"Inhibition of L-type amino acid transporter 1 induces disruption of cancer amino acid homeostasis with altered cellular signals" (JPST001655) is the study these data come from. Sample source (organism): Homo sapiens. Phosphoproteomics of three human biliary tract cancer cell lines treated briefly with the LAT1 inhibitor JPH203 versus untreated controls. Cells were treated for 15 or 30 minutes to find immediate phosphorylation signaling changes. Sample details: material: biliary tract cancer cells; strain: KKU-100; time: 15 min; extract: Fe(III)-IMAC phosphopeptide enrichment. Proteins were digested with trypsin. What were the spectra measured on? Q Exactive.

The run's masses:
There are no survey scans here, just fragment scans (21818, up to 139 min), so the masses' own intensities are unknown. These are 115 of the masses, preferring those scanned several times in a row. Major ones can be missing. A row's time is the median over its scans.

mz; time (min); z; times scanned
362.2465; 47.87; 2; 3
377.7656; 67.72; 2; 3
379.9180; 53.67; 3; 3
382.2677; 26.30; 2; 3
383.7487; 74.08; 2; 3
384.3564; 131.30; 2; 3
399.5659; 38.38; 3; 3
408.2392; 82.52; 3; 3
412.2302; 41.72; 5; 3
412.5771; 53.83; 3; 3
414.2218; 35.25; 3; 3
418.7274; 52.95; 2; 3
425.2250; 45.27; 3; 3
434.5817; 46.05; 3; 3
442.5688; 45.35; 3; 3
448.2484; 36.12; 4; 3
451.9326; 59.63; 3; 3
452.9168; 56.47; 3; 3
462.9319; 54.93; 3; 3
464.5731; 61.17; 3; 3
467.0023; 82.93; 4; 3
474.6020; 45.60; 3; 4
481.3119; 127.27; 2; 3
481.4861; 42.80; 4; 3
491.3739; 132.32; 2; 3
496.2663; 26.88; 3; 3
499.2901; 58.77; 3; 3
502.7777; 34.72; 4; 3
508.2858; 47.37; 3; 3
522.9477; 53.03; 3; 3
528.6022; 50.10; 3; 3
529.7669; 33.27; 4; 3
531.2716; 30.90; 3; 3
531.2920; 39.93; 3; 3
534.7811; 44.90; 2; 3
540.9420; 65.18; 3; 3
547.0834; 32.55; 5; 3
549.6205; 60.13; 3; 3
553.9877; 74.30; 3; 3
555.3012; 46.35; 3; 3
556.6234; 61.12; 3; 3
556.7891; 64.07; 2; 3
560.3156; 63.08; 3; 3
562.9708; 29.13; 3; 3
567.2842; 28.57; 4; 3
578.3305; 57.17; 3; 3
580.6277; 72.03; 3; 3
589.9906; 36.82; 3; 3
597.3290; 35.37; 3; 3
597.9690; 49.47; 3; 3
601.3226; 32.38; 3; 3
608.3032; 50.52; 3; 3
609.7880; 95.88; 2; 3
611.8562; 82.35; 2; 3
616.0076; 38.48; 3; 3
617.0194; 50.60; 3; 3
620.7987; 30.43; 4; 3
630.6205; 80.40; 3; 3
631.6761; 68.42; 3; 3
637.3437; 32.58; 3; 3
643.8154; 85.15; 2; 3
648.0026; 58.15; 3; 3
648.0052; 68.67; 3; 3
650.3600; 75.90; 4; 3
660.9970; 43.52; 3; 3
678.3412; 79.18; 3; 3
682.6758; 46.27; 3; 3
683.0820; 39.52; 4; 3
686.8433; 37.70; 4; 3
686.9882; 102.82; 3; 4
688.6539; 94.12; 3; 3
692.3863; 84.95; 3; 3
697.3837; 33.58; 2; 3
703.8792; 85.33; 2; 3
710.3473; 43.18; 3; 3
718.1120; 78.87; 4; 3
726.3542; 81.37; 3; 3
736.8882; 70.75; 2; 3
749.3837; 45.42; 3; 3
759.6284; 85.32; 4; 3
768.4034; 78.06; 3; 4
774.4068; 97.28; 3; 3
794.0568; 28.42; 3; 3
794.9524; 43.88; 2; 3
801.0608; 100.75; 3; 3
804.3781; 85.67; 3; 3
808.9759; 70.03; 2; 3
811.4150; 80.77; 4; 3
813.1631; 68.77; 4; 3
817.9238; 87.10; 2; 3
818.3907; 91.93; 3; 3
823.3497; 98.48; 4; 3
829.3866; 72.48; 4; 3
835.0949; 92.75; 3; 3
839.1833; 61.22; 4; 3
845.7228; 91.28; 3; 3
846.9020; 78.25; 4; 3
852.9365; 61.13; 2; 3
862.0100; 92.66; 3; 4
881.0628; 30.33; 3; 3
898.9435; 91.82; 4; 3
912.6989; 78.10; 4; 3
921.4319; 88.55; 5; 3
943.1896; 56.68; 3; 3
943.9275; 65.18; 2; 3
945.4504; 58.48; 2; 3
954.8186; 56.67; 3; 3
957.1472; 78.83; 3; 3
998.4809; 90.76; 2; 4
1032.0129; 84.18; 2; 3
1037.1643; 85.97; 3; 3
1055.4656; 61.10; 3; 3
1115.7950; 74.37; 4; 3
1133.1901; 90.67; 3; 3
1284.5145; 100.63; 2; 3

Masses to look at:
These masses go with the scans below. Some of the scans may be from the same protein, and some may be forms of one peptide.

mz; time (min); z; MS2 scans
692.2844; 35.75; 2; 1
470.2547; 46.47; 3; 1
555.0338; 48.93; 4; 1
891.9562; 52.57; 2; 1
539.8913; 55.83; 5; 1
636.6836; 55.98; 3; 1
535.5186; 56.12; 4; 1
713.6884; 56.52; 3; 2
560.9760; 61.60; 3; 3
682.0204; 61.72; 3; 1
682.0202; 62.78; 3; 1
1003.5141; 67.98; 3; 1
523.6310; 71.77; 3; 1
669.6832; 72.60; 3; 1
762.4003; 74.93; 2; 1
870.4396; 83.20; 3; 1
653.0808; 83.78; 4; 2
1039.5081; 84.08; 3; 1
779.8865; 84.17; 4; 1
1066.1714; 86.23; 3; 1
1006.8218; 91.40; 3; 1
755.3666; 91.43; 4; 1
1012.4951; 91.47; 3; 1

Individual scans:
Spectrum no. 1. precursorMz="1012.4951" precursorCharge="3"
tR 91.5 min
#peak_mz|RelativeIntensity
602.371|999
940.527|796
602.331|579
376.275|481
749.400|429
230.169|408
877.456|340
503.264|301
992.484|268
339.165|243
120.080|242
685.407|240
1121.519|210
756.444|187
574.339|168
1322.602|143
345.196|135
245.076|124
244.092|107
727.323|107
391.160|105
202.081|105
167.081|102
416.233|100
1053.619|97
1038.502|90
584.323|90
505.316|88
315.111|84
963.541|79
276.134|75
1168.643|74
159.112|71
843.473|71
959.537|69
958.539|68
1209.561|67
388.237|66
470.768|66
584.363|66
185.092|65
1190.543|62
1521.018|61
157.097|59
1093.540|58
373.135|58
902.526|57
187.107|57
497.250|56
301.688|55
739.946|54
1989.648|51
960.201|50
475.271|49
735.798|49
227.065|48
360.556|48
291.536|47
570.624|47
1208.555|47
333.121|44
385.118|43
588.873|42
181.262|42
Top hit: [TMT6plex]-DASVFQDESNM[Oxidation]SVLDIPSAT[Phospho]PEK[TMT6plex] at M+1
Confidence: secure, 99%
Fragment annotation: 120.080 [imm(F)] | 157.097 [internal-PS-CO] | 159.112 [internal-SV-CO] | 167.081 [internal-PS-H2O] | 185.092 [internal-PS] | 187.107 [internal-SV] | 202.081 [internal-SN] | 227.065 [internal-DE-H2O] | 230.169 [cleaved tag] | 244.092 [internal-QD] | 245.076 [internal-DE] | 276.134 [internal-FQ] | 301.688 [y3++] | 345.196 [b1+] | 373.135 [internal-QDE] | 376.275 [y1+] | 388.237 [a2+] | 391.160 [internal-FQD] | 416.233 [b2+] | 470.768 [y7-H3PO4++] | 475.271 [a3+] | 503.264 [b3+] | 505.316 [y2+] | 574.339 [a4+] | 584.323 [b4-H2O+] | 584.363 [y3-H2O+] | 602.331 [b4+] | 602.371 [y3+] | 685.407 [y4-H3PO4+] | 749.400 [b5+] | 756.444 [y5-H3PO4+] | 843.473 [y6-H3PO4+] | 877.456 [b6+] | 940.527 [y7-H3PO4+] | 992.484 [b7+] | 1038.502 [y7+] | 1053.619 [y8-H3PO4+] | 1121.519 [b8+] | 1168.643 [y9-H3PO4+] | 1190.543 [b9-H2O+] | 1208.555 [b9+] | 1209.561 [b9+ 13C] | 1322.602 [b10+]

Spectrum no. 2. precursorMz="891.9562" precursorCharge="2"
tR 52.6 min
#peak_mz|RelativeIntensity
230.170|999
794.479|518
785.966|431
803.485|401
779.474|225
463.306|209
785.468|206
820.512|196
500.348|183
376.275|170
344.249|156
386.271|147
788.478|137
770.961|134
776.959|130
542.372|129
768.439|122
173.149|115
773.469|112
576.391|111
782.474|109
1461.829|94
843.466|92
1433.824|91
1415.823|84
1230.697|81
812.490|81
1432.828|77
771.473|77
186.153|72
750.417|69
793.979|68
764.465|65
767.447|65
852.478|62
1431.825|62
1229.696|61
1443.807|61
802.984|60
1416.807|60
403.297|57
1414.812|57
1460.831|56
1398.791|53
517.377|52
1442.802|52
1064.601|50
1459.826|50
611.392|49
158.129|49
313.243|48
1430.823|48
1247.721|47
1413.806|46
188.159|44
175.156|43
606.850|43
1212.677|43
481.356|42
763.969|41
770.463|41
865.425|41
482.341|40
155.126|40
Top hit: [TMT6plex]-RRS[Phospho]SS[Phospho]PFLSK[TMT6plex]
Confidence: uncertain, 60%
Not ruled out: [TMT6plex]-RRSS[Phospho]S[Phospho]PFLSK[TMT6plex], outside chance, 25%; [TMT6plex]-RRS[Phospho]S[Phospho]SPFLSK[TMT6plex], outside chance, 15%
Fragment annotation under the best match: 230.170 [cleaved tag] | 376.275 [y1+] | 386.271 [b1+] | 463.306 [y2+] | 542.372 [b2+] | 576.391 [y3+] | 611.392 [b3-H3PO4+] | 803.485 [y5-NH3+] | 820.512 [y5+] | 865.425 [b5-H3PO4+]

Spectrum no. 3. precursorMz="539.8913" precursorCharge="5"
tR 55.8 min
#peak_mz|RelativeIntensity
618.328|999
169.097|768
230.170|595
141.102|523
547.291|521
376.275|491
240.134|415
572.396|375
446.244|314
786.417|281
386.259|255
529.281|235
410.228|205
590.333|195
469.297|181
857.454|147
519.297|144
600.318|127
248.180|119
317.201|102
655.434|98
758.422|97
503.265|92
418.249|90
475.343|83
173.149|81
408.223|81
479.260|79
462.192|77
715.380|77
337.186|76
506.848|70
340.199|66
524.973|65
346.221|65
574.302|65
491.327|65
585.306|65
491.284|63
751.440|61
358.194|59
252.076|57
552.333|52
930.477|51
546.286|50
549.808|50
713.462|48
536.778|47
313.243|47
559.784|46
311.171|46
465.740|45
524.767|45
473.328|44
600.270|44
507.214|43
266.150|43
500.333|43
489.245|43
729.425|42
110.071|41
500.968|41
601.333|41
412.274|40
Top hit: no reliable match

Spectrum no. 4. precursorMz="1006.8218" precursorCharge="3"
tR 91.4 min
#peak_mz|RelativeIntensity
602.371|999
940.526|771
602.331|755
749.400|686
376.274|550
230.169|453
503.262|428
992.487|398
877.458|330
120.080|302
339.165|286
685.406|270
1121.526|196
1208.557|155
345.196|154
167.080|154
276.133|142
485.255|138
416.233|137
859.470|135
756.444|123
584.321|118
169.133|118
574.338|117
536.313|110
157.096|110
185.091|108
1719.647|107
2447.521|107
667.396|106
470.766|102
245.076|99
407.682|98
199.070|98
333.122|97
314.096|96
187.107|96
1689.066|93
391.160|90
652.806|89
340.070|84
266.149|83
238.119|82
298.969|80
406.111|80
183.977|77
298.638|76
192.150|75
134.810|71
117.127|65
Top hit: [TMT6plex]-DASVFQDESNMSVLDIPSAT[Phospho]PEK[TMT6plex]
Confidence: secure, 98%
Fragment annotation: 120.080 [imm(F)] | 157.096 [internal-PS-CO] | 167.080 [internal-PS-H2O] | 185.091 [internal-PS] | 187.107 [internal-SV] | 230.169 [cleaved tag] | 245.076 [internal-DE] | 276.133 [internal-FQ] | 333.122 [internal-SNM] | 345.196 [b1+] | 376.274 [y1+] | 391.160 [internal-FQD] | 416.233 [b2+] | 470.766 [y7-H3PO4++] | 485.255 [b3-H2O+] | 503.262 [b3+] | 574.338 [a4+] | 584.321 [b4-H2O+] | 602.331 [b4+] | 602.371 [y3+] | 685.406 [y4-H3PO4+] | 749.400 [b5+] | 756.444 [y5-H3PO4+] | 877.458 [b6+] | 940.526 [y7-H3PO4+] | 992.487 [b7+] | 1121.526 [b8+] | 1208.557 [b9+]

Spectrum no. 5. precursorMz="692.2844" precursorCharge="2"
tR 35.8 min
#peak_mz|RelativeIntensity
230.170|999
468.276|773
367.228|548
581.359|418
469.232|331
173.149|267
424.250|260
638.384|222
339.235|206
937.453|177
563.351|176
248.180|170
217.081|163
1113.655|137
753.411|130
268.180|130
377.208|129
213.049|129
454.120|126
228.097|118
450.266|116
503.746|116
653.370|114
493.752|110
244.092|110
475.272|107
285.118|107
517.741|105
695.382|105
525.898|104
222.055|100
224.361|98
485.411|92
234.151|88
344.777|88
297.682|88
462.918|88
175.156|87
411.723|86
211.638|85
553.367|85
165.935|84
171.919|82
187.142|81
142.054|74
Top hit: [TMT6plex]-HTLGDS[Phospho]DNES
Confidence: secure, 98%
Fragment annotation: 217.081 [y2-H2O+] | 230.170 [cleaved tag] | 244.092 [internal-NE] | 339.235 [a1+] | 367.228 [b1+] | 377.208 [b5++] | 411.723 [b6-H3PO4++] | 450.266 [b2-H2O+] | 468.276 [b2+] | 469.232 [b7-H3PO4++] | 553.367 [a3+] | 563.351 [b3-H2O+] | 581.359 [b3+] | 638.384 [b4+] | 753.411 [b5+] | 937.453 [b7-H3PO4+]

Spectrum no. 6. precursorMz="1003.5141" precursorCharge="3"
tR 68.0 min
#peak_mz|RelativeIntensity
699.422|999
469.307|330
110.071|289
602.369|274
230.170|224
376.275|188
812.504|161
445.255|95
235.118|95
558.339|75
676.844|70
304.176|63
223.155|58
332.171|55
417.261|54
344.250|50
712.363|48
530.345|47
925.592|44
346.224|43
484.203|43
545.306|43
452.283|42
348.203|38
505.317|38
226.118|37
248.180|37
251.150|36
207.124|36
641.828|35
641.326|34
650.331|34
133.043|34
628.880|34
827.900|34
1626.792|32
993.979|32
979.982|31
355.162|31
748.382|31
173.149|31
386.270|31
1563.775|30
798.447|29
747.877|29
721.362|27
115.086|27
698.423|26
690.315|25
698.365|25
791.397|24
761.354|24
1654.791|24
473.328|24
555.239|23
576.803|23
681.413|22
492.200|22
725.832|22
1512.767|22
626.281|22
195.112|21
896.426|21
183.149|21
Top hit: [TMT6plex]-RT[Phospho]PTMPQEEAAAC[Carbamidomethyl]PPHILPPEK[TMT6plex]
Confidence: probable, 95%
Not ruled out: [TMT6plex]-RTPT[Phospho]MPQEEAAAC[Carbamidomethyl]PPHILPPEK[TMT6plex], outside chance, 5%
Fragment annotation under the best match: 110.071 [imm(H)] | 133.043 [imm(C(cam))] | 195.112 [internal-PP] | 207.124 [internal-PH-CO] | 223.155 [internal-HI-CO] | 226.118 [internal-PQ] | 230.170 [cleaved tag] | 235.118 [internal-PH] | 251.150 [internal-HI] | 332.171 [internal-PPH] | 348.203 [internal-PHI] | 355.162 [internal-PQE] | 376.275 [y1+] | 386.270 [b1+] | 445.255 [internal-PPHI] | 469.307 [b2-H3PO4+] | 484.203 [internal-PQEE] | 492.200 [internal-C[Carbamidomethyl]PPH] | 505.317 [y2+] | 555.239 [internal-PQEEA] | 558.339 [internal-PPHIL] | 576.803 [b8-H3PO4++] | 602.369 [y3+] | 626.281 [internal-PQEEAA] | 628.880 [y9++] | 641.326 [b9-H3PO4++] | 641.828 [b9-H3PO4++ 13C] | 676.844 [b10-H3PO4++] | 681.413 [y4-H2O+] | 690.315 [b9++] | 699.422 [y4+] | 712.363 [b11-H3PO4++] | 725.832 [b10++] | 747.877 [b12-H3PO4++] | 748.382 [b12-H3PO4++ 13C] | 761.354 [b11++] | 798.447 [b5-H3PO4+] | 812.504 [y5+] | 827.900 [b13-H3PO4++] | 896.426 [b5+] | 925.592 [y6+] | 1654.791 [b13-H3PO4+]

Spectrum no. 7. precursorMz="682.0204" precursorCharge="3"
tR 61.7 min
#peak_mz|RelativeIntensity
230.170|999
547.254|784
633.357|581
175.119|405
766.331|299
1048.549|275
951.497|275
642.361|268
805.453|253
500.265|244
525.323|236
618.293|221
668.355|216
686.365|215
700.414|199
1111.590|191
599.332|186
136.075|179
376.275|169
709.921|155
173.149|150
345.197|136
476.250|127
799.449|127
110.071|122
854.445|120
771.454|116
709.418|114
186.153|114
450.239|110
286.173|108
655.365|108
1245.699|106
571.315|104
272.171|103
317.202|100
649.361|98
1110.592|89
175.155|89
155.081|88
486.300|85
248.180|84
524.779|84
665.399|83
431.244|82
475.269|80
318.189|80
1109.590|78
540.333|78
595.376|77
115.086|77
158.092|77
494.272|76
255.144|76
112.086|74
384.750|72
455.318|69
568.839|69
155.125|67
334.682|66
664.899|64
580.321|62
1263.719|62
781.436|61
Top hit: [TMT6plex]-SNS[Phospho]VSLVPPGSSHTLPR
Confidence: probable, 95%
Fragment annotation: 110.071 [imm(H)] | 112.086 [imm(R-NH3)] | 158.092 [y1-NH3+] | 175.119 [y1+] | 230.170 [cleaved tag] | 255.144 [y2-NH3+] | 272.171 [y2+] | 317.202 [b1+] | 431.244 [b2+] | 476.250 [y9++] | 486.300 [y4+] | 500.265 [b3-H3PO4+] | 524.779 [y10++] | 599.332 [b4-H3PO4+] | 649.361 [precursor-H3PO4+++] | 686.365 [b5-H3PO4+] | 766.331 [b5-H2O+] | 799.449 [b6-H3PO4+] | 854.445 [y8+] | 951.497 [y9+] | 1048.549 [y10+]

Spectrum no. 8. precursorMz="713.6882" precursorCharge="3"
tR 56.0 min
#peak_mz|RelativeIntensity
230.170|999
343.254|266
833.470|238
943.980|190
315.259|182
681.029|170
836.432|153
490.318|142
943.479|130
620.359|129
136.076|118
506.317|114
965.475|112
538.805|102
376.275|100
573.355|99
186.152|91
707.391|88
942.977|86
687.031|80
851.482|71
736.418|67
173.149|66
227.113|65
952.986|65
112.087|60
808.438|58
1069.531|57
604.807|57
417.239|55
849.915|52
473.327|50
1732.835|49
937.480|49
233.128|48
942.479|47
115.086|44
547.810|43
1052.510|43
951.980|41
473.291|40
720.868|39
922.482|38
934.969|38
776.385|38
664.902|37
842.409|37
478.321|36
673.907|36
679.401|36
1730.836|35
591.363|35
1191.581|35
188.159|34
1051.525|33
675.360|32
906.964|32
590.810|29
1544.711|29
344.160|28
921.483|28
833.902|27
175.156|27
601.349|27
Top hit: [TMT6plex]-LYNSEESRPYT[Phospho]NK[TMT6plex]
Confidence: secure, 99%
Fragment annotation: 112.087 [imm(R-NH3)] | 136.076 [imm(Y)] | 230.170 [cleaved tag] | 315.259 [a1+] | 343.254 [b1+] | 376.275 [y1+] | 417.239 [y5-H3PO4++] | 473.291 [y2-NH3+] | 478.321 [a2+] | 490.318 [y2+] | 506.317 [b2+] | 538.805 [y7-H3PO4++] | 573.355 [y3-H3PO4+] | 604.807 [b8++] | 620.359 [b3+] | 679.401 [a4+] | 681.029 [precursor-H3PO4+++] | 707.391 [b4+] | 736.418 [y4-H3PO4+] | 776.385 [b11-H3PO4++] | 808.438 [a5+] | 833.470 [y5-H3PO4+] | 836.432 [b5+] | 849.915 [y12-H3PO4++] | 937.480 [a6+] | 965.475 [b6+] | 1052.510 [b7+] | 1069.531 [y6-H2O+] | 1191.581 [b8-NH3+]

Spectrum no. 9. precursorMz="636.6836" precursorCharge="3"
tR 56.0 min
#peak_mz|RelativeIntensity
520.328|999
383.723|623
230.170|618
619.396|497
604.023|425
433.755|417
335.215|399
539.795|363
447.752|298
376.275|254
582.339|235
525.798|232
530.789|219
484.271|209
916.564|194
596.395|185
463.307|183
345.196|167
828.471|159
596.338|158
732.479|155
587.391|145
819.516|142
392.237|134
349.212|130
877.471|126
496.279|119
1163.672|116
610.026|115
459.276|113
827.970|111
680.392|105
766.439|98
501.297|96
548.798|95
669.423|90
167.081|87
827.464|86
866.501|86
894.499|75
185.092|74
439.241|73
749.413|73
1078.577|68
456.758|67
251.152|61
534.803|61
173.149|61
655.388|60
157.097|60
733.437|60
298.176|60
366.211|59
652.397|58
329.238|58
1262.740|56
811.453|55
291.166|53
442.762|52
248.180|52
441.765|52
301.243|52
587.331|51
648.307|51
Top hit: [TMT6plex]-DRPVS[Phospho]QPSLVGSK[TMT6plex]
Confidence: secure, 99%
Fragment annotation: 157.097 [internal-VG] | 167.081 [internal-PS-H2O] | 185.092 [internal-PS] | 230.170 [cleaved tag] | 251.152 [b2++] | 291.166 [b3-NH3++] | 298.176 [internal-PSL] | 345.196 [b1+] | 349.212 [b4++] | 376.275 [y1+] | 383.723 [b5-H3PO4++] | 447.752 [b6-H3PO4++] | 463.307 [y2+] | 484.271 [b2-NH3+] | 496.279 [b7-H3PO4++] | 501.297 [b2+] | 520.328 [y3+] | 539.795 [b8-H3PO4++] | 596.338 [b9-H3PO4++] | 604.023 [precursor-H3PO4+++] | 619.396 [y4+] | 655.388 [y11-H3PO4++] | 680.392 [b4-NH3+] | 732.479 [y5+] | 733.437 [y12-H3PO4++] | 766.439 [b5-H3PO4+] | 819.516 [y6+] | 894.499 [b6-H3PO4+] | 916.564 [y7+] | 1078.577 [b8-H3PO4+]

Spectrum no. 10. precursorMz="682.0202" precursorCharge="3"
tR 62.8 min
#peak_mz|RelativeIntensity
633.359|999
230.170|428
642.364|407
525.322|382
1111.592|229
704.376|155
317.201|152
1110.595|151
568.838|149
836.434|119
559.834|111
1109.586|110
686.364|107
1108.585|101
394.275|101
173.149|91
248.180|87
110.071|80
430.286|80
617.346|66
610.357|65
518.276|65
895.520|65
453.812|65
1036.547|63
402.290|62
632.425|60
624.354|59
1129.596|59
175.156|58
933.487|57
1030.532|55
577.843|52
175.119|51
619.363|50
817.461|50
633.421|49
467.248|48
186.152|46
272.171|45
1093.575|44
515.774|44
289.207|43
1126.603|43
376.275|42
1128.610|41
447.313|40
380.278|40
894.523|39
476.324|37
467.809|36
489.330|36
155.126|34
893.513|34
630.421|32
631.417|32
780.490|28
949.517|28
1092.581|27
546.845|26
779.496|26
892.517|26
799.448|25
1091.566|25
Top hit: [TMT6plex]-SNSVSLVPPGSS[Phospho]HTLPR
Confidence: uncertain, 40%
Not ruled out: [TMT6plex]-SNSVSLVPPGSSHT[Phospho]LPR, outside chance, 30%; [TMT6plex]-SNSVSLVPPGS[Phospho]SHTLPR, outside chance, 25%
Fragment annotation under the best match: 110.071 [imm(H)] | 175.119 [y1+] | 230.170 [cleaved tag] | 272.171 [y2+] | 289.207 [a1+] | 317.201 [b1+] | 467.248 [y9-H3PO4++] | 515.774 [y10-H3PO4++] | 518.276 [b3+] | 617.346 [b4+] | 686.364 [b5-H2O+] | 704.376 [b5+] | 799.448 [b6-H2O+] | 817.461 [b6+] | 836.434 [y8-H3PO4+] | 933.487 [y9-H3PO4+] | 1030.532 [y10-H3PO4+]

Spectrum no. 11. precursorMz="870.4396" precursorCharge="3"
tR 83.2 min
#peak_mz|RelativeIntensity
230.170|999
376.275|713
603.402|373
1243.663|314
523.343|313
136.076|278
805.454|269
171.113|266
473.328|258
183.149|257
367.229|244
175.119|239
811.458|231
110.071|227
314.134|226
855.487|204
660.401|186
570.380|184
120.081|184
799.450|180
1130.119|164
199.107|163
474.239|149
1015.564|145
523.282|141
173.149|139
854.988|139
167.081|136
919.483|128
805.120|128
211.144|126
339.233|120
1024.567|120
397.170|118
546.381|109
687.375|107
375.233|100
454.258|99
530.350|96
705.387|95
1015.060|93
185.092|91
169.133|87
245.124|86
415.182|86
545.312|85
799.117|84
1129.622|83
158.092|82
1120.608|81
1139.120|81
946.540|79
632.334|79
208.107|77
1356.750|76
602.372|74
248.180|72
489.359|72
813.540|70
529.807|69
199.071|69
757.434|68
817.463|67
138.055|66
Top hit: [TMT6plex]-HSS[Phospho]IS[Phospho]PVRLPLNSSLGAELSR
Confidence: probable, 95%
Fragment annotation: 110.071 [imm(H)] | 158.092 [y1-NH3+] | 175.119 [y1+] | 230.170 [cleaved tag] | 245.124 [y2-NH3+] | 339.233 [a1+] | 367.229 [b1+] | 375.233 [y3+] | 454.258 [b2+] | 523.282 [b3-H3PO4+] | 632.334 [y6+] | 854.988 [y16++] | 855.487 [y16++ 13C] | 919.483 [y9+] | 1243.663 [y12+] | 1356.750 [y13+]

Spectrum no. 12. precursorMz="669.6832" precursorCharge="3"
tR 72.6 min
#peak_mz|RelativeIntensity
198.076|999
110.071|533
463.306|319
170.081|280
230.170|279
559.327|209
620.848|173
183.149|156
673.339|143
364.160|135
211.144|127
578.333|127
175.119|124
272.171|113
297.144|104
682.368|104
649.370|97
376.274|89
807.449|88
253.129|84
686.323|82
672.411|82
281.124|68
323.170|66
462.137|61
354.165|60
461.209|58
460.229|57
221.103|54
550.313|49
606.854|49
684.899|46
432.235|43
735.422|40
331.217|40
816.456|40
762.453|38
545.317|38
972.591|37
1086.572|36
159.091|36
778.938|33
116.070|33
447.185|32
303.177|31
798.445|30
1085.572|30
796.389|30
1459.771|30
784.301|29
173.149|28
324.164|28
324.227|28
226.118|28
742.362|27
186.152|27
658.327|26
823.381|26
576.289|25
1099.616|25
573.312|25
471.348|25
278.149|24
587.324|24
Top hit: no reliable match

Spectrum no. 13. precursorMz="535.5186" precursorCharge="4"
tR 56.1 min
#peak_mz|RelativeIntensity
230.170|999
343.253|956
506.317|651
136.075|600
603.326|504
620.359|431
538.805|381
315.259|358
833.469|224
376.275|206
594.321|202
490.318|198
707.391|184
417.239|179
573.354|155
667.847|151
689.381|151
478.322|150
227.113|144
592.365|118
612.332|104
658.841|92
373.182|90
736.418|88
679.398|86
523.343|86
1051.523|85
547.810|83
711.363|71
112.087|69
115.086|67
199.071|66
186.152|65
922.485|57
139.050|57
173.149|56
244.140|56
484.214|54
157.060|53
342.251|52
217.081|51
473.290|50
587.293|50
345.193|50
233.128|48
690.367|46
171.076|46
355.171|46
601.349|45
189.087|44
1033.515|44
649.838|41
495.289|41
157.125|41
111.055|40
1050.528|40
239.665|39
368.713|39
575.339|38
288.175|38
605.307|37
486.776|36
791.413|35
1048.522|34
The same neutral mass as scan 8, at another charge and at about the same time. Recurring here: scan 8's b1+, b2+, b3+, b4+, y1+ and y2+.
Top hit: [TMT6plex]-LYNSEESRPYT[Phospho]NK[TMT6plex]
Confidence: secure, 99%
Fragment annotation: 112.087 [imm(R-NH3)] | 136.075 [imm(Y)] | 189.087 [internal-SE-CO] | 199.071 [internal-SE-H2O] | 217.081 [internal-SE] | 230.170 [cleaved tag] | 244.140 [internal-SR] | 315.259 [a1+] | 343.253 [b1+] | 355.171 [internal-ESR-H2O] | 368.713 [y4-H3PO4++] | 373.182 [internal-ESR] | 376.275 [y1+] | 417.239 [y5-H3PO4++] | 473.290 [y2-NH3+] | 478.322 [a2+] | 490.318 [y2+] | 495.289 [y6-H3PO4++] | 506.317 [b2+] | 538.805 [y7-H3PO4++] | 573.354 [y3-H3PO4+] | 592.365 [a3+] | 620.359 [b3+] | 667.847 [y9-H3PO4++] | 679.398 [a4+] | 689.381 [b4-H2O+] | 690.367 [b4-NH3+] | 707.391 [b4+] | 711.363 [y10-H3PO4++] | 736.418 [y4-H3PO4+] | 833.469 [y5-H3PO4+]

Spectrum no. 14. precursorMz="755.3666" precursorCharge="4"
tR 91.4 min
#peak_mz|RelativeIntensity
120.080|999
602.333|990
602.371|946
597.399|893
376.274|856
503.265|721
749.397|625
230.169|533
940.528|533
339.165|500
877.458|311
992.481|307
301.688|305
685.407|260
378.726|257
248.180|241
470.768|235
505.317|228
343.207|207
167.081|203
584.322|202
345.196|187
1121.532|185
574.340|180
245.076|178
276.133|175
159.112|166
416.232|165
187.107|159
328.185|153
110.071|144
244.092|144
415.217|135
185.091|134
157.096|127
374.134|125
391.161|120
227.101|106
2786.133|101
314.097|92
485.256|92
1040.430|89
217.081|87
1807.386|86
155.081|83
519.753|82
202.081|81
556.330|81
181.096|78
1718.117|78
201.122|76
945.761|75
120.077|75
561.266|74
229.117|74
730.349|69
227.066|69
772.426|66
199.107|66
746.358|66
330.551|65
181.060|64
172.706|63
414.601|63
Same neutral mass as scan 4, at another charge and at about the same time. Recurring here: that scan's b3+, b4+, b5+, b6+, b7+, b8+, y1+ and y3+.
Top hit: [TMT6plex]-DASVFQDESNMSVLDIPSAT[Phospho]PEK[TMT6plex]
Confidence: secure, 99%
Fragment annotation: 120.080 [imm(F)] | 157.096 [internal-PS-CO] | 159.112 [internal-SV-CO] | 167.081 [internal-PS-H2O] | 185.091 [internal-PS] | 187.107 [internal-SV] | 199.107 [internal-PE-CO] | 201.122 [internal-LD-CO] | 202.081 [internal-SN] | 217.081 [internal-ES] | 227.066 [internal-DE-H2O] | 227.101 [internal-PE] | 229.117 [internal-LD] | 230.169 [cleaved tag] | 244.092 [internal-QD] | 245.076 [internal-DE] | 276.133 [internal-FQ] | 301.688 [y3++] | 328.185 [internal-VLD] | 343.207 [y4-H3PO4++] | 345.196 [b1+] | 376.274 [y1+] | 378.726 [y5-H3PO4++] | 391.161 [internal-FQD] | 415.217 [internal-SVLD] | 416.232 [b2+] | 470.768 [y7-H3PO4++] | 485.256 [b3-H2O+] | 503.265 [b3+] | 505.317 [y2+] | 519.753 [y7++] | 574.340 [a4+] | 584.322 [b4-H2O+] | 602.333 [b4+] | 602.371 [y3+] | 685.407 [y4-H3PO4+] | 749.397 [b5+] | 877.458 [b6+] | 940.528 [y7-H3PO4+] | 992.481 [b7+] | 1121.532 [b8+]

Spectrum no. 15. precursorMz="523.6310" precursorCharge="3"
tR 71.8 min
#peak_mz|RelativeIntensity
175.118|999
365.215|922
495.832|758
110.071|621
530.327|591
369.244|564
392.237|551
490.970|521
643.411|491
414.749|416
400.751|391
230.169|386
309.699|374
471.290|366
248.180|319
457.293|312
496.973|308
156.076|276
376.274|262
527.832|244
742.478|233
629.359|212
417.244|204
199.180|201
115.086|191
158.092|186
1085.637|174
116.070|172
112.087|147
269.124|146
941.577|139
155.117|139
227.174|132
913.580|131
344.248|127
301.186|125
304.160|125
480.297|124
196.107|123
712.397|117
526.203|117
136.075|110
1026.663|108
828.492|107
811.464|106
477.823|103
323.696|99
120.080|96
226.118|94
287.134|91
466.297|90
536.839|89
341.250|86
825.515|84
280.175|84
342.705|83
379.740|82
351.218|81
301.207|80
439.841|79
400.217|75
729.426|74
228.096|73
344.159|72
Top hit: [TMT6plex]-RPYT[Phospho]VILIER
Confidence: secure, 99%
Fragment annotation: 112.087 [imm(R-NH3)] | 136.075 [imm(Y)] | 158.092 [y1-NH3+] | 175.118 [y1+] | 199.180 [internal-IL-CO] | 227.174 [internal-IL] | 230.169 [cleaved tag] | 287.134 [y2-NH3+] | 304.160 [y2+] | 323.696 [b3++] | 365.215 [b4-H3PO4++] | 400.217 [y3-NH3+] | 414.749 [b5-H3PO4++] | 417.244 [y3+] | 466.297 [b2-NH3+] | 471.290 [b6-H3PO4++] | 490.970 [precursor-H3PO4+++] | 527.832 [b7-H3PO4++] | 530.327 [y4+] | 629.359 [b3-NH3+] | 643.411 [y5+] | 729.426 [b4-H3PO4+] | 742.478 [y6+] | 825.515 [y7-H3PO4+] | 828.492 [b5-H3PO4+] | 941.577 [b6-H3PO4+] | 1085.637 [y9-H3PO4+]

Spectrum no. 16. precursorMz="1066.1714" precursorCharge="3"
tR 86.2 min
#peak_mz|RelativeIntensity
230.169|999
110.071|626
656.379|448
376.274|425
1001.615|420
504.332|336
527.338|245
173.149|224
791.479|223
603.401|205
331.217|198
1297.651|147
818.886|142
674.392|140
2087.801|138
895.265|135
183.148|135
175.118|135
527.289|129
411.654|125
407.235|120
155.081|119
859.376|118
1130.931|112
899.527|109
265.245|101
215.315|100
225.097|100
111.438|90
Top hit: [TMT6plex]-TLTEPS[Phospho]VDFNHSDDFT[Phospho]PISTVQK[TMT6plex]
Confidence: uncertain, 40%
Not ruled out: [TMT6plex]-TLTEPS[Phospho]VDFNHS[Phospho]DDFTPISTVQK[TMT6plex], outside chance, 15%; [TMT6plex]-TLT[Phospho]EPSVDFNHSDDFT[Phospho]PISTVQK[TMT6plex], outside chance, 15%; [TMT6plex]-TLTEPSVDFNHS[Phospho]DDFT[Phospho]PISTVQK[TMT6plex], outside chance, 10%; another sequence or form, outside chance, 20%
Fragment annotation under the best match: 110.071 [imm(H)] | 225.097 [internal-HS] | 230.169 [cleaved tag] | 331.217 [b1+] | 376.274 [y1+] | 504.332 [y2+] | 527.338 [b3-H2O+] | 603.401 [y3+] | 656.379 [b4-H2O+] | 674.392 [b4+] | 791.479 [y5+] | 1001.615 [y7+]

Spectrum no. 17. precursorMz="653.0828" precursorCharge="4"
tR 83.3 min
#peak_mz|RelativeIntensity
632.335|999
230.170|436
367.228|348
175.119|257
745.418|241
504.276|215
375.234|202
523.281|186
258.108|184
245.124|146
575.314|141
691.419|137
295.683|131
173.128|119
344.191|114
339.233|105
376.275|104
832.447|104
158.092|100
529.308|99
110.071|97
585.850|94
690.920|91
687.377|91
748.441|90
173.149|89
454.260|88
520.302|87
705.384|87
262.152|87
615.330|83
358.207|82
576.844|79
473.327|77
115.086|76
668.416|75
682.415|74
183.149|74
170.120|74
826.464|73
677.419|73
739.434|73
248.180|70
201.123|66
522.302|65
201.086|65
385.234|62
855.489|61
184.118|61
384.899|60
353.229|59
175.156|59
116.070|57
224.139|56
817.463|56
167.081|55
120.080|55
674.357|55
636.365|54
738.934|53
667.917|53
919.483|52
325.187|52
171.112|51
Same neutral mass as scan 11, at another charge and at about the same time. The peaks in common include that scan's b1+, b2+, y1+, y3+, y6+ and y9+.
Top hit: [TMT6plex]-HSS[Phospho]IS[Phospho]PVRLPLNSSLGAELSR
Confidence: probable, 90%
Not ruled out: [TMT6plex]-HS[Phospho]SIS[Phospho]PVRLPLNSSLGAELSR, outside chance, 5%
Fragment annotation under the best match: 110.071 [imm(H)] | 158.092 [y1-NH3+] | 171.112 [internal-LG] | 173.128 [internal-SL-CO] | 175.119 [y1+] | 184.118 [b1++] | 201.086 [internal-AE] | 201.123 [internal-SL] | 230.170 [cleaved tag] | 245.124 [y2-NH3+] | 258.108 [internal-GAE] | 262.152 [y2+] | 325.187 [internal-PLN] | 339.233 [a1+] | 353.229 [internal-PVR] | 358.207 [y3-NH3+] | 367.228 [b1+] | 375.234 [y3+] | 454.260 [b2+] | 504.276 [y4+] | 523.281 [b3-H3PO4+] | 575.314 [y5+] | 632.335 [y6+] | 636.365 [b4-H3PO4+] | 745.418 [y7+] | 832.447 [y8+] | 919.483 [y9+]

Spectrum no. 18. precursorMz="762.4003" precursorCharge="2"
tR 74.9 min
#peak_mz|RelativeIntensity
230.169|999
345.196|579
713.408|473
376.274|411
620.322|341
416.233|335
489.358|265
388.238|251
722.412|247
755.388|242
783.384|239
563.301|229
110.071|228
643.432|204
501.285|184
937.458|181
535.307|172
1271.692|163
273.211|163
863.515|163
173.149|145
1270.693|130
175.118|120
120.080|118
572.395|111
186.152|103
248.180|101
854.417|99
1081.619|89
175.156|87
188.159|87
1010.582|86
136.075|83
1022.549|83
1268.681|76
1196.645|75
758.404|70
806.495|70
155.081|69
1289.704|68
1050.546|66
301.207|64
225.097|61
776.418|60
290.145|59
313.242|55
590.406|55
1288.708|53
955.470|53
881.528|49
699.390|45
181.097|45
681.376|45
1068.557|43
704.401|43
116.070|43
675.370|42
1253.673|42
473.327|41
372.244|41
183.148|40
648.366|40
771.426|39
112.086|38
Top hit: [TMT6plex]-DAFGYAT[Phospho]LK[TMT6plex]
Confidence: secure, 99%
Fragment annotation: 120.080 [imm(F)] | 136.075 [imm(Y)] | 230.169 [cleaved tag] | 345.196 [b1+] | 376.274 [y1+] | 388.238 [a2+] | 416.233 [b2+] | 489.358 [y2+] | 535.307 [a3+] | 563.301 [b3+] | 572.395 [y3-H3PO4+] | 620.322 [b4+] | 643.432 [y4-H3PO4+] | 713.408 [precursor-H3PO4++] | 755.388 [a5+] | 783.384 [b5+] | 806.495 [y5-H3PO4+] | 854.417 [b6+] | 863.515 [y6-H3PO4+] | 937.458 [b7-H3PO4+] | 1010.582 [y7-H3PO4+] | 1050.546 [b8-H3PO4+] | 1081.619 [y8-H3PO4+]

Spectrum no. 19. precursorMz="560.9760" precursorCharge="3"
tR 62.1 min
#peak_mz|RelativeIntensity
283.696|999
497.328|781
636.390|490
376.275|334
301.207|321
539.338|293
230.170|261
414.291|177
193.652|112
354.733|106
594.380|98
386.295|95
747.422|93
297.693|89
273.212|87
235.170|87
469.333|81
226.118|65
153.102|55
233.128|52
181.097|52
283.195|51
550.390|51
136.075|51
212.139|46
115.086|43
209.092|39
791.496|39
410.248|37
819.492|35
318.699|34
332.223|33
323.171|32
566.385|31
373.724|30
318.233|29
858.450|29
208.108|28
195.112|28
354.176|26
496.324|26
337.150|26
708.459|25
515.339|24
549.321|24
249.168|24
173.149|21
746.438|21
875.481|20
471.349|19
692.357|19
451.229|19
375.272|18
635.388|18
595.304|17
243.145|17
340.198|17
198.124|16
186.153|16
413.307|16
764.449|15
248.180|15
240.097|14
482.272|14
Top hit: [TMT6plex]-AIT[Phospho]PPQQPYK[TMT6plex]
Confidence: secure, 99%
Fragment annotation: 136.075 [imm(Y)] | 195.112 [internal-PP] | 198.124 [internal-PQ-CO] | 226.118 [internal-PQ] | 230.170 [cleaved tag] | 273.212 [a1+] | 301.207 [b1+] | 318.699 [y3++] | 323.171 [internal-PPQ] | 354.176 [internal-PQQ] | 376.275 [y1+] | 386.295 [a2+] | 414.291 [b2+] | 451.229 [internal-PPQQ] | 497.328 [b3-H3PO4+] | 539.338 [y2+] | 594.380 [b4-H3PO4+] | 595.304 [b3+] | 636.390 [y3+] | 692.357 [b4+] | 746.438 [y4-H2O+] | 747.422 [y4-NH3+] | 764.449 [y4+] | 819.492 [b6-H3PO4+] | 875.481 [y5-NH3+]

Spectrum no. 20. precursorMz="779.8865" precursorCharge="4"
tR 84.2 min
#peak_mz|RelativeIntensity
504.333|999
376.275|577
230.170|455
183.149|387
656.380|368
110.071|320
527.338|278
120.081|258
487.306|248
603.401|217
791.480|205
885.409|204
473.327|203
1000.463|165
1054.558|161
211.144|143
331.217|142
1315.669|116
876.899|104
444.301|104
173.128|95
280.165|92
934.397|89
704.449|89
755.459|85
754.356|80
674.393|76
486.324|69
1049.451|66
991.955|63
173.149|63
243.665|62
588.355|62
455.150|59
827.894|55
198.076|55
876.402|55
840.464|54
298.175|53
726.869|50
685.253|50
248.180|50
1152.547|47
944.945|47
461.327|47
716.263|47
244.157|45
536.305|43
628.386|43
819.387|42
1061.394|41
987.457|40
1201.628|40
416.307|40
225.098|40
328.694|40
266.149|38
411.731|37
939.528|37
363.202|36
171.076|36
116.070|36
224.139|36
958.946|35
Top hit: [TMT6plex]-TLT[Phospho]EPSVDFNHSDDFTPISTVQK[TMT6plex]
Confidence: secure, 98%
Fragment annotation: 110.071 [imm(H)] | 120.081 [imm(F)] | 183.149 [internal-PI-CO] | 211.144 [internal-PI] | 225.098 [internal-HS] | 230.170 [cleaved tag] | 244.157 [y2-NH3++] | 280.165 [internal-PIS-H2O] | 298.175 [internal-PIS] | 331.217 [b1+] | 376.275 [y1+] | 416.307 [a2+] | 444.301 [b2+] | 455.150 [internal-HSDD] | 486.324 [y2-H2O+] | 487.306 [y2-NH3+] | 504.333 [y2+] | 527.338 [b3-H3PO4+] | 603.401 [y3+] | 656.380 [b4-H3PO4+] | 704.449 [y4+] | 726.869 [b11-H3PO4++] | 754.356 [b4+] | 791.480 [y5+] | 827.894 [b13-H3PO4++] | 840.464 [b6-H3PO4+] | 885.409 [b14-H3PO4++] | 934.397 [b14++] | 939.528 [b7-H3PO4+] | 958.946 [b15-H3PO4++] | 1049.451 [b16-H2O++] | 1054.558 [b8-H3PO4+] | 1201.628 [b9-H3PO4+] | 1315.669 [b10-H3PO4+]

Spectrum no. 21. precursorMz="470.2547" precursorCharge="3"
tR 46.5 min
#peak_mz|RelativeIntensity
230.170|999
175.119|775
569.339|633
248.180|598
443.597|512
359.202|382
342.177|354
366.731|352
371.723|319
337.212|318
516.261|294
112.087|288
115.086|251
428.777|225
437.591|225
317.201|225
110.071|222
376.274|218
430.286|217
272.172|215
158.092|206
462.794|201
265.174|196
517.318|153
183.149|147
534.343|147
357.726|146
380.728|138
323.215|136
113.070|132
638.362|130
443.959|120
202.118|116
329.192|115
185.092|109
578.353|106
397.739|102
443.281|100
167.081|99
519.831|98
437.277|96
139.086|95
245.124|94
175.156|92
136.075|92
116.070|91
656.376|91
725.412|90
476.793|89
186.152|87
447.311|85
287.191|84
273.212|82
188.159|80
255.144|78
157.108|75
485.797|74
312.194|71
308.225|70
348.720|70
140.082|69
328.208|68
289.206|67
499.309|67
Top hit: [TMT6plex]-SLSRS[Phospho]PLPSR
Confidence: secure, 98%
Fragment annotation: 112.087 [imm(R-NH3)] | 157.108 [y1-H2O+] | 158.092 [y1-NH3+] | 175.119 [y1+] | 230.170 [cleaved tag] | 245.124 [y2-NH3+] | 289.206 [a1+] | 317.201 [b1+] | 328.208 [b4-H2O++] | 337.212 [b4++] | 342.177 [y3-NH3+] | 359.202 [y3+] | 371.723 [b5-H3PO4++] | 397.739 [y7-H3PO4++] | 430.286 [b2+] | 437.591 [precursor-H3PO4+++] | 476.793 [b7-H3PO4++] | 499.309 [b3-H2O+] | 517.318 [b3+] | 569.339 [y5+] | 638.362 [y6-H3PO4+]

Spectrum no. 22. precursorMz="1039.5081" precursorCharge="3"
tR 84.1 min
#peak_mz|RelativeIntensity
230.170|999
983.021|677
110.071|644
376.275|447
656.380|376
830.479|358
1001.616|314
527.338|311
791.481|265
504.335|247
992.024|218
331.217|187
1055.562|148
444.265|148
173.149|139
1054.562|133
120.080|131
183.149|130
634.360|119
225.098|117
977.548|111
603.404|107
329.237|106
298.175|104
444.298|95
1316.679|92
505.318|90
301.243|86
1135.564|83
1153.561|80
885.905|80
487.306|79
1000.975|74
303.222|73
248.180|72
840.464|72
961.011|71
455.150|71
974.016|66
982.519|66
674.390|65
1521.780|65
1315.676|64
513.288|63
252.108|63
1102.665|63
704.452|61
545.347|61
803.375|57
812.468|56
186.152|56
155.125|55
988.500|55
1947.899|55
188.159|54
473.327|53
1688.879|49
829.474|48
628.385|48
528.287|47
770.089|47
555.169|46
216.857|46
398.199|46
The same neutral mass as scan 20, at another charge and at about the same time. A modification may sit on another residue here, which would move the fragments between the two sites. The peaks in common include that scan's b1+, b2+, y1+, y2+, y3+, y4+ and y5+.
Top hit: [TMT6plex]-TLTEPS[Phospho]VDFNHSDDFTPISTVQK[TMT6plex]
Confidence: probable, 95%
Fragment annotation: 110.071 [imm(H)] | 120.080 [imm(F)] | 225.098 [internal-HS] | 230.170 [cleaved tag] | 252.108 [internal-NH] | 298.175 [internal-PIS] | 303.222 [a1+] | 331.217 [b1+] | 376.275 [y1+] | 444.298 [b2+] | 455.150 [internal-HSDD] | 487.306 [y2-NH3+] | 504.335 [y2+] | 527.338 [b3-H2O+] | 545.347 [b3+] | 603.404 [y3+] | 656.380 [b4-H2O+] | 674.390 [b4+] | 704.452 [y4+] | 791.481 [y5+] | 840.464 [b6-H3PO4+] | 1001.616 [y7+] | 1054.562 [b8-H3PO4+] | 1055.562 [b8-H3PO4+ 13C] | 1102.665 [y8+] | 1315.676 [b10-H3PO4+] | 1316.679 [b10-H3PO4+ 13C]

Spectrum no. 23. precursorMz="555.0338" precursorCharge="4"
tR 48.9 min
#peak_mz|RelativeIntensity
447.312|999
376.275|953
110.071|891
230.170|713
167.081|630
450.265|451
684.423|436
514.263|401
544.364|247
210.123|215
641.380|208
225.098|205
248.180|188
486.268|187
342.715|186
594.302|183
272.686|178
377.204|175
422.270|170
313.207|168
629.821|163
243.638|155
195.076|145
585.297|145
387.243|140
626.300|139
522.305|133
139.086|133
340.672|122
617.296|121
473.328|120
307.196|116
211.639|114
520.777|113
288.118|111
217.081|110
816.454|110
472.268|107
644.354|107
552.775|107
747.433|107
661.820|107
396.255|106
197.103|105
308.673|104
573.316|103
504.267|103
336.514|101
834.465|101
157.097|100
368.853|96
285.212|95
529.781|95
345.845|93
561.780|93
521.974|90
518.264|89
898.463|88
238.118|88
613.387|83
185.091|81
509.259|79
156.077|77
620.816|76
Top hit: [TMT6plex]-M[Oxidation]HPSLSHSEALAS[Phospho]PAK[TMT6plex]
Confidence: secure, 99%
Fragment annotation: 110.071 [imm(H)] | 157.097 [internal-PS-CO] | 167.081 [internal-PS-H2O] | 185.091 [internal-PS] | 197.103 [internal-SH-CO] | 217.081 [internal-SE] | 225.098 [internal-SH] | 230.170 [cleaved tag] | 272.686 [y3++] | 288.118 [internal-SEA] | 307.196 [y4-H3PO4++] | 340.672 [b4-H2O++] | 342.715 [y5-H3PO4++] | 345.845 [b7+++] | 376.275 [y1+] | 377.204 [b1+] | 447.312 [y2+] | 450.265 [b2-CH4SO+] | 486.268 [a2+] | 509.259 [b7-H2O++] | 514.263 [b2+] | 518.264 [b7++] | 544.364 [y3+] | 552.775 [b8-H2O++] | 561.780 [b8++] | 613.387 [y4-H3PO4+] | 617.296 [b9-H2O++] | 626.300 [b9++] | 661.820 [b10++] | 684.423 [y5-H3PO4+] | 747.433 [b5-CH4SO+] | 834.465 [b6-CH4SO+] | 898.463 [b6+]

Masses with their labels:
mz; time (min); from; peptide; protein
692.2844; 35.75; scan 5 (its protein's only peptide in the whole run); [TMT6plex]-HTLGDS[Phospho]DNES; FTH1 (rests on one peptide)
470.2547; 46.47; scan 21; [TMT6plex]-SLSRS[Phospho]PLPSR; CDK12
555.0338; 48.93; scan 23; [TMT6plex]-M[Oxidation]HPSLSHSEALAS[Phospho]PAK[TMT6plex]; RICTOR
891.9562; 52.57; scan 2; [TMT6plex]-RRS[Phospho]SS[Phospho]PFLSK[TMT6plex] (site uncertain); CDK12
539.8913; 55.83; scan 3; unassigned; -
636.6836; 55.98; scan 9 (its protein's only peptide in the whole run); [TMT6plex]-DRPVS[Phospho]QPSLVGSK[TMT6plex]; WNK1 (rests on one peptide)
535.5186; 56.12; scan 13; [TMT6plex]-LYNSEESRPYT[Phospho]NK[TMT6plex]; CDK12
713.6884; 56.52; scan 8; [TMT6plex]-LYNSEESRPYT[Phospho]NK[TMT6plex]; CDK12
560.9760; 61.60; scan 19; [TMT6plex]-AIT[Phospho]PPQQPYK[TMT6plex]; CDK12
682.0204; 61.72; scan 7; [TMT6plex]-SNS[Phospho]VSLVPPGSSHTLPR; RICTOR
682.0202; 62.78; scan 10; [TMT6plex]-SNSVSLVPPGSS[Phospho]HTLPR (site uncertain); RICTOR
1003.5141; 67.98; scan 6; [TMT6plex]-RT[Phospho]PTMPQEEAAAC[Carbamidomethyl]PPHILPPEK[TMT6plex] (site uncertain); CDK12
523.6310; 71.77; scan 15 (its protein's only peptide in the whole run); [TMT6plex]-RPYT[Phospho]VILIER; SBDS (rests on one peptide)
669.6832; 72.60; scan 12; unassigned; -
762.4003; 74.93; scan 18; [TMT6plex]-DAFGYAT[Phospho]LK[TMT6plex]; RICTOR
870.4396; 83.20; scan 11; [TMT6plex]-HSS[Phospho]IS[Phospho]PVRLPLNSSLGAELSR; CDK12
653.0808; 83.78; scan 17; [TMT6plex]-HSS[Phospho]IS[Phospho]PVRLPLNSSLGAELSR (site uncertain); CDK12
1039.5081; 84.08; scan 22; [TMT6plex]-TLTEPS[Phospho]VDFNHSDDFTPISTVQK[TMT6plex]; RICTOR
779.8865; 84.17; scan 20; [TMT6plex]-TLT[Phospho]EPSVDFNHSDDFTPISTVQK[TMT6plex]; RICTOR
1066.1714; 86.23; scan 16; [TMT6plex]-TLTEPS[Phospho]VDFNHSDDFT[Phospho]PISTVQK[TMT6plex] (only a guess); RICTOR, if the peptide is right
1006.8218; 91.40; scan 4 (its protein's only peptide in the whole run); [TMT6plex]-DASVFQDESNMSVLDIPSAT[Phospho]PEK[TMT6plex]; TAF1 (rests on one peptide)
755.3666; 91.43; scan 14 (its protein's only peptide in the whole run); [TMT6plex]-DASVFQDESNMSVLDIPSAT[Phospho]PEK[TMT6plex]; TAF1 (rests on one peptide)
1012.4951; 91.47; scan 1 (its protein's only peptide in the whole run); [TMT6plex]-DASVFQDESNM[Oxidation]SVLDIPSAT[Phospho]PEK[TMT6plex] at M+1; TAF1 (rests on one peptide)

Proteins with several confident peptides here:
- Scans 2, 6, 8, 11, 13, 17, 19 and 21: 6 peptides of Cyclin-dependent kinase 12 (CDK12, Q9NYV4). These scans cover residues 330-339, 341-350, 381-401, 690-699, 883-895 and 1243-1264 of its 1490 residues.
- Scans 7, 10, 18, 20, 22 and 23: 4 peptides of Rapamycin-insensitive companion of mTOR (RICTOR, Q6R327). These scans cover residues 1133-1155, 1282-1298, 1326-1334 and 1341-1356 of its 1708 residues. Scan 16 may belong here too.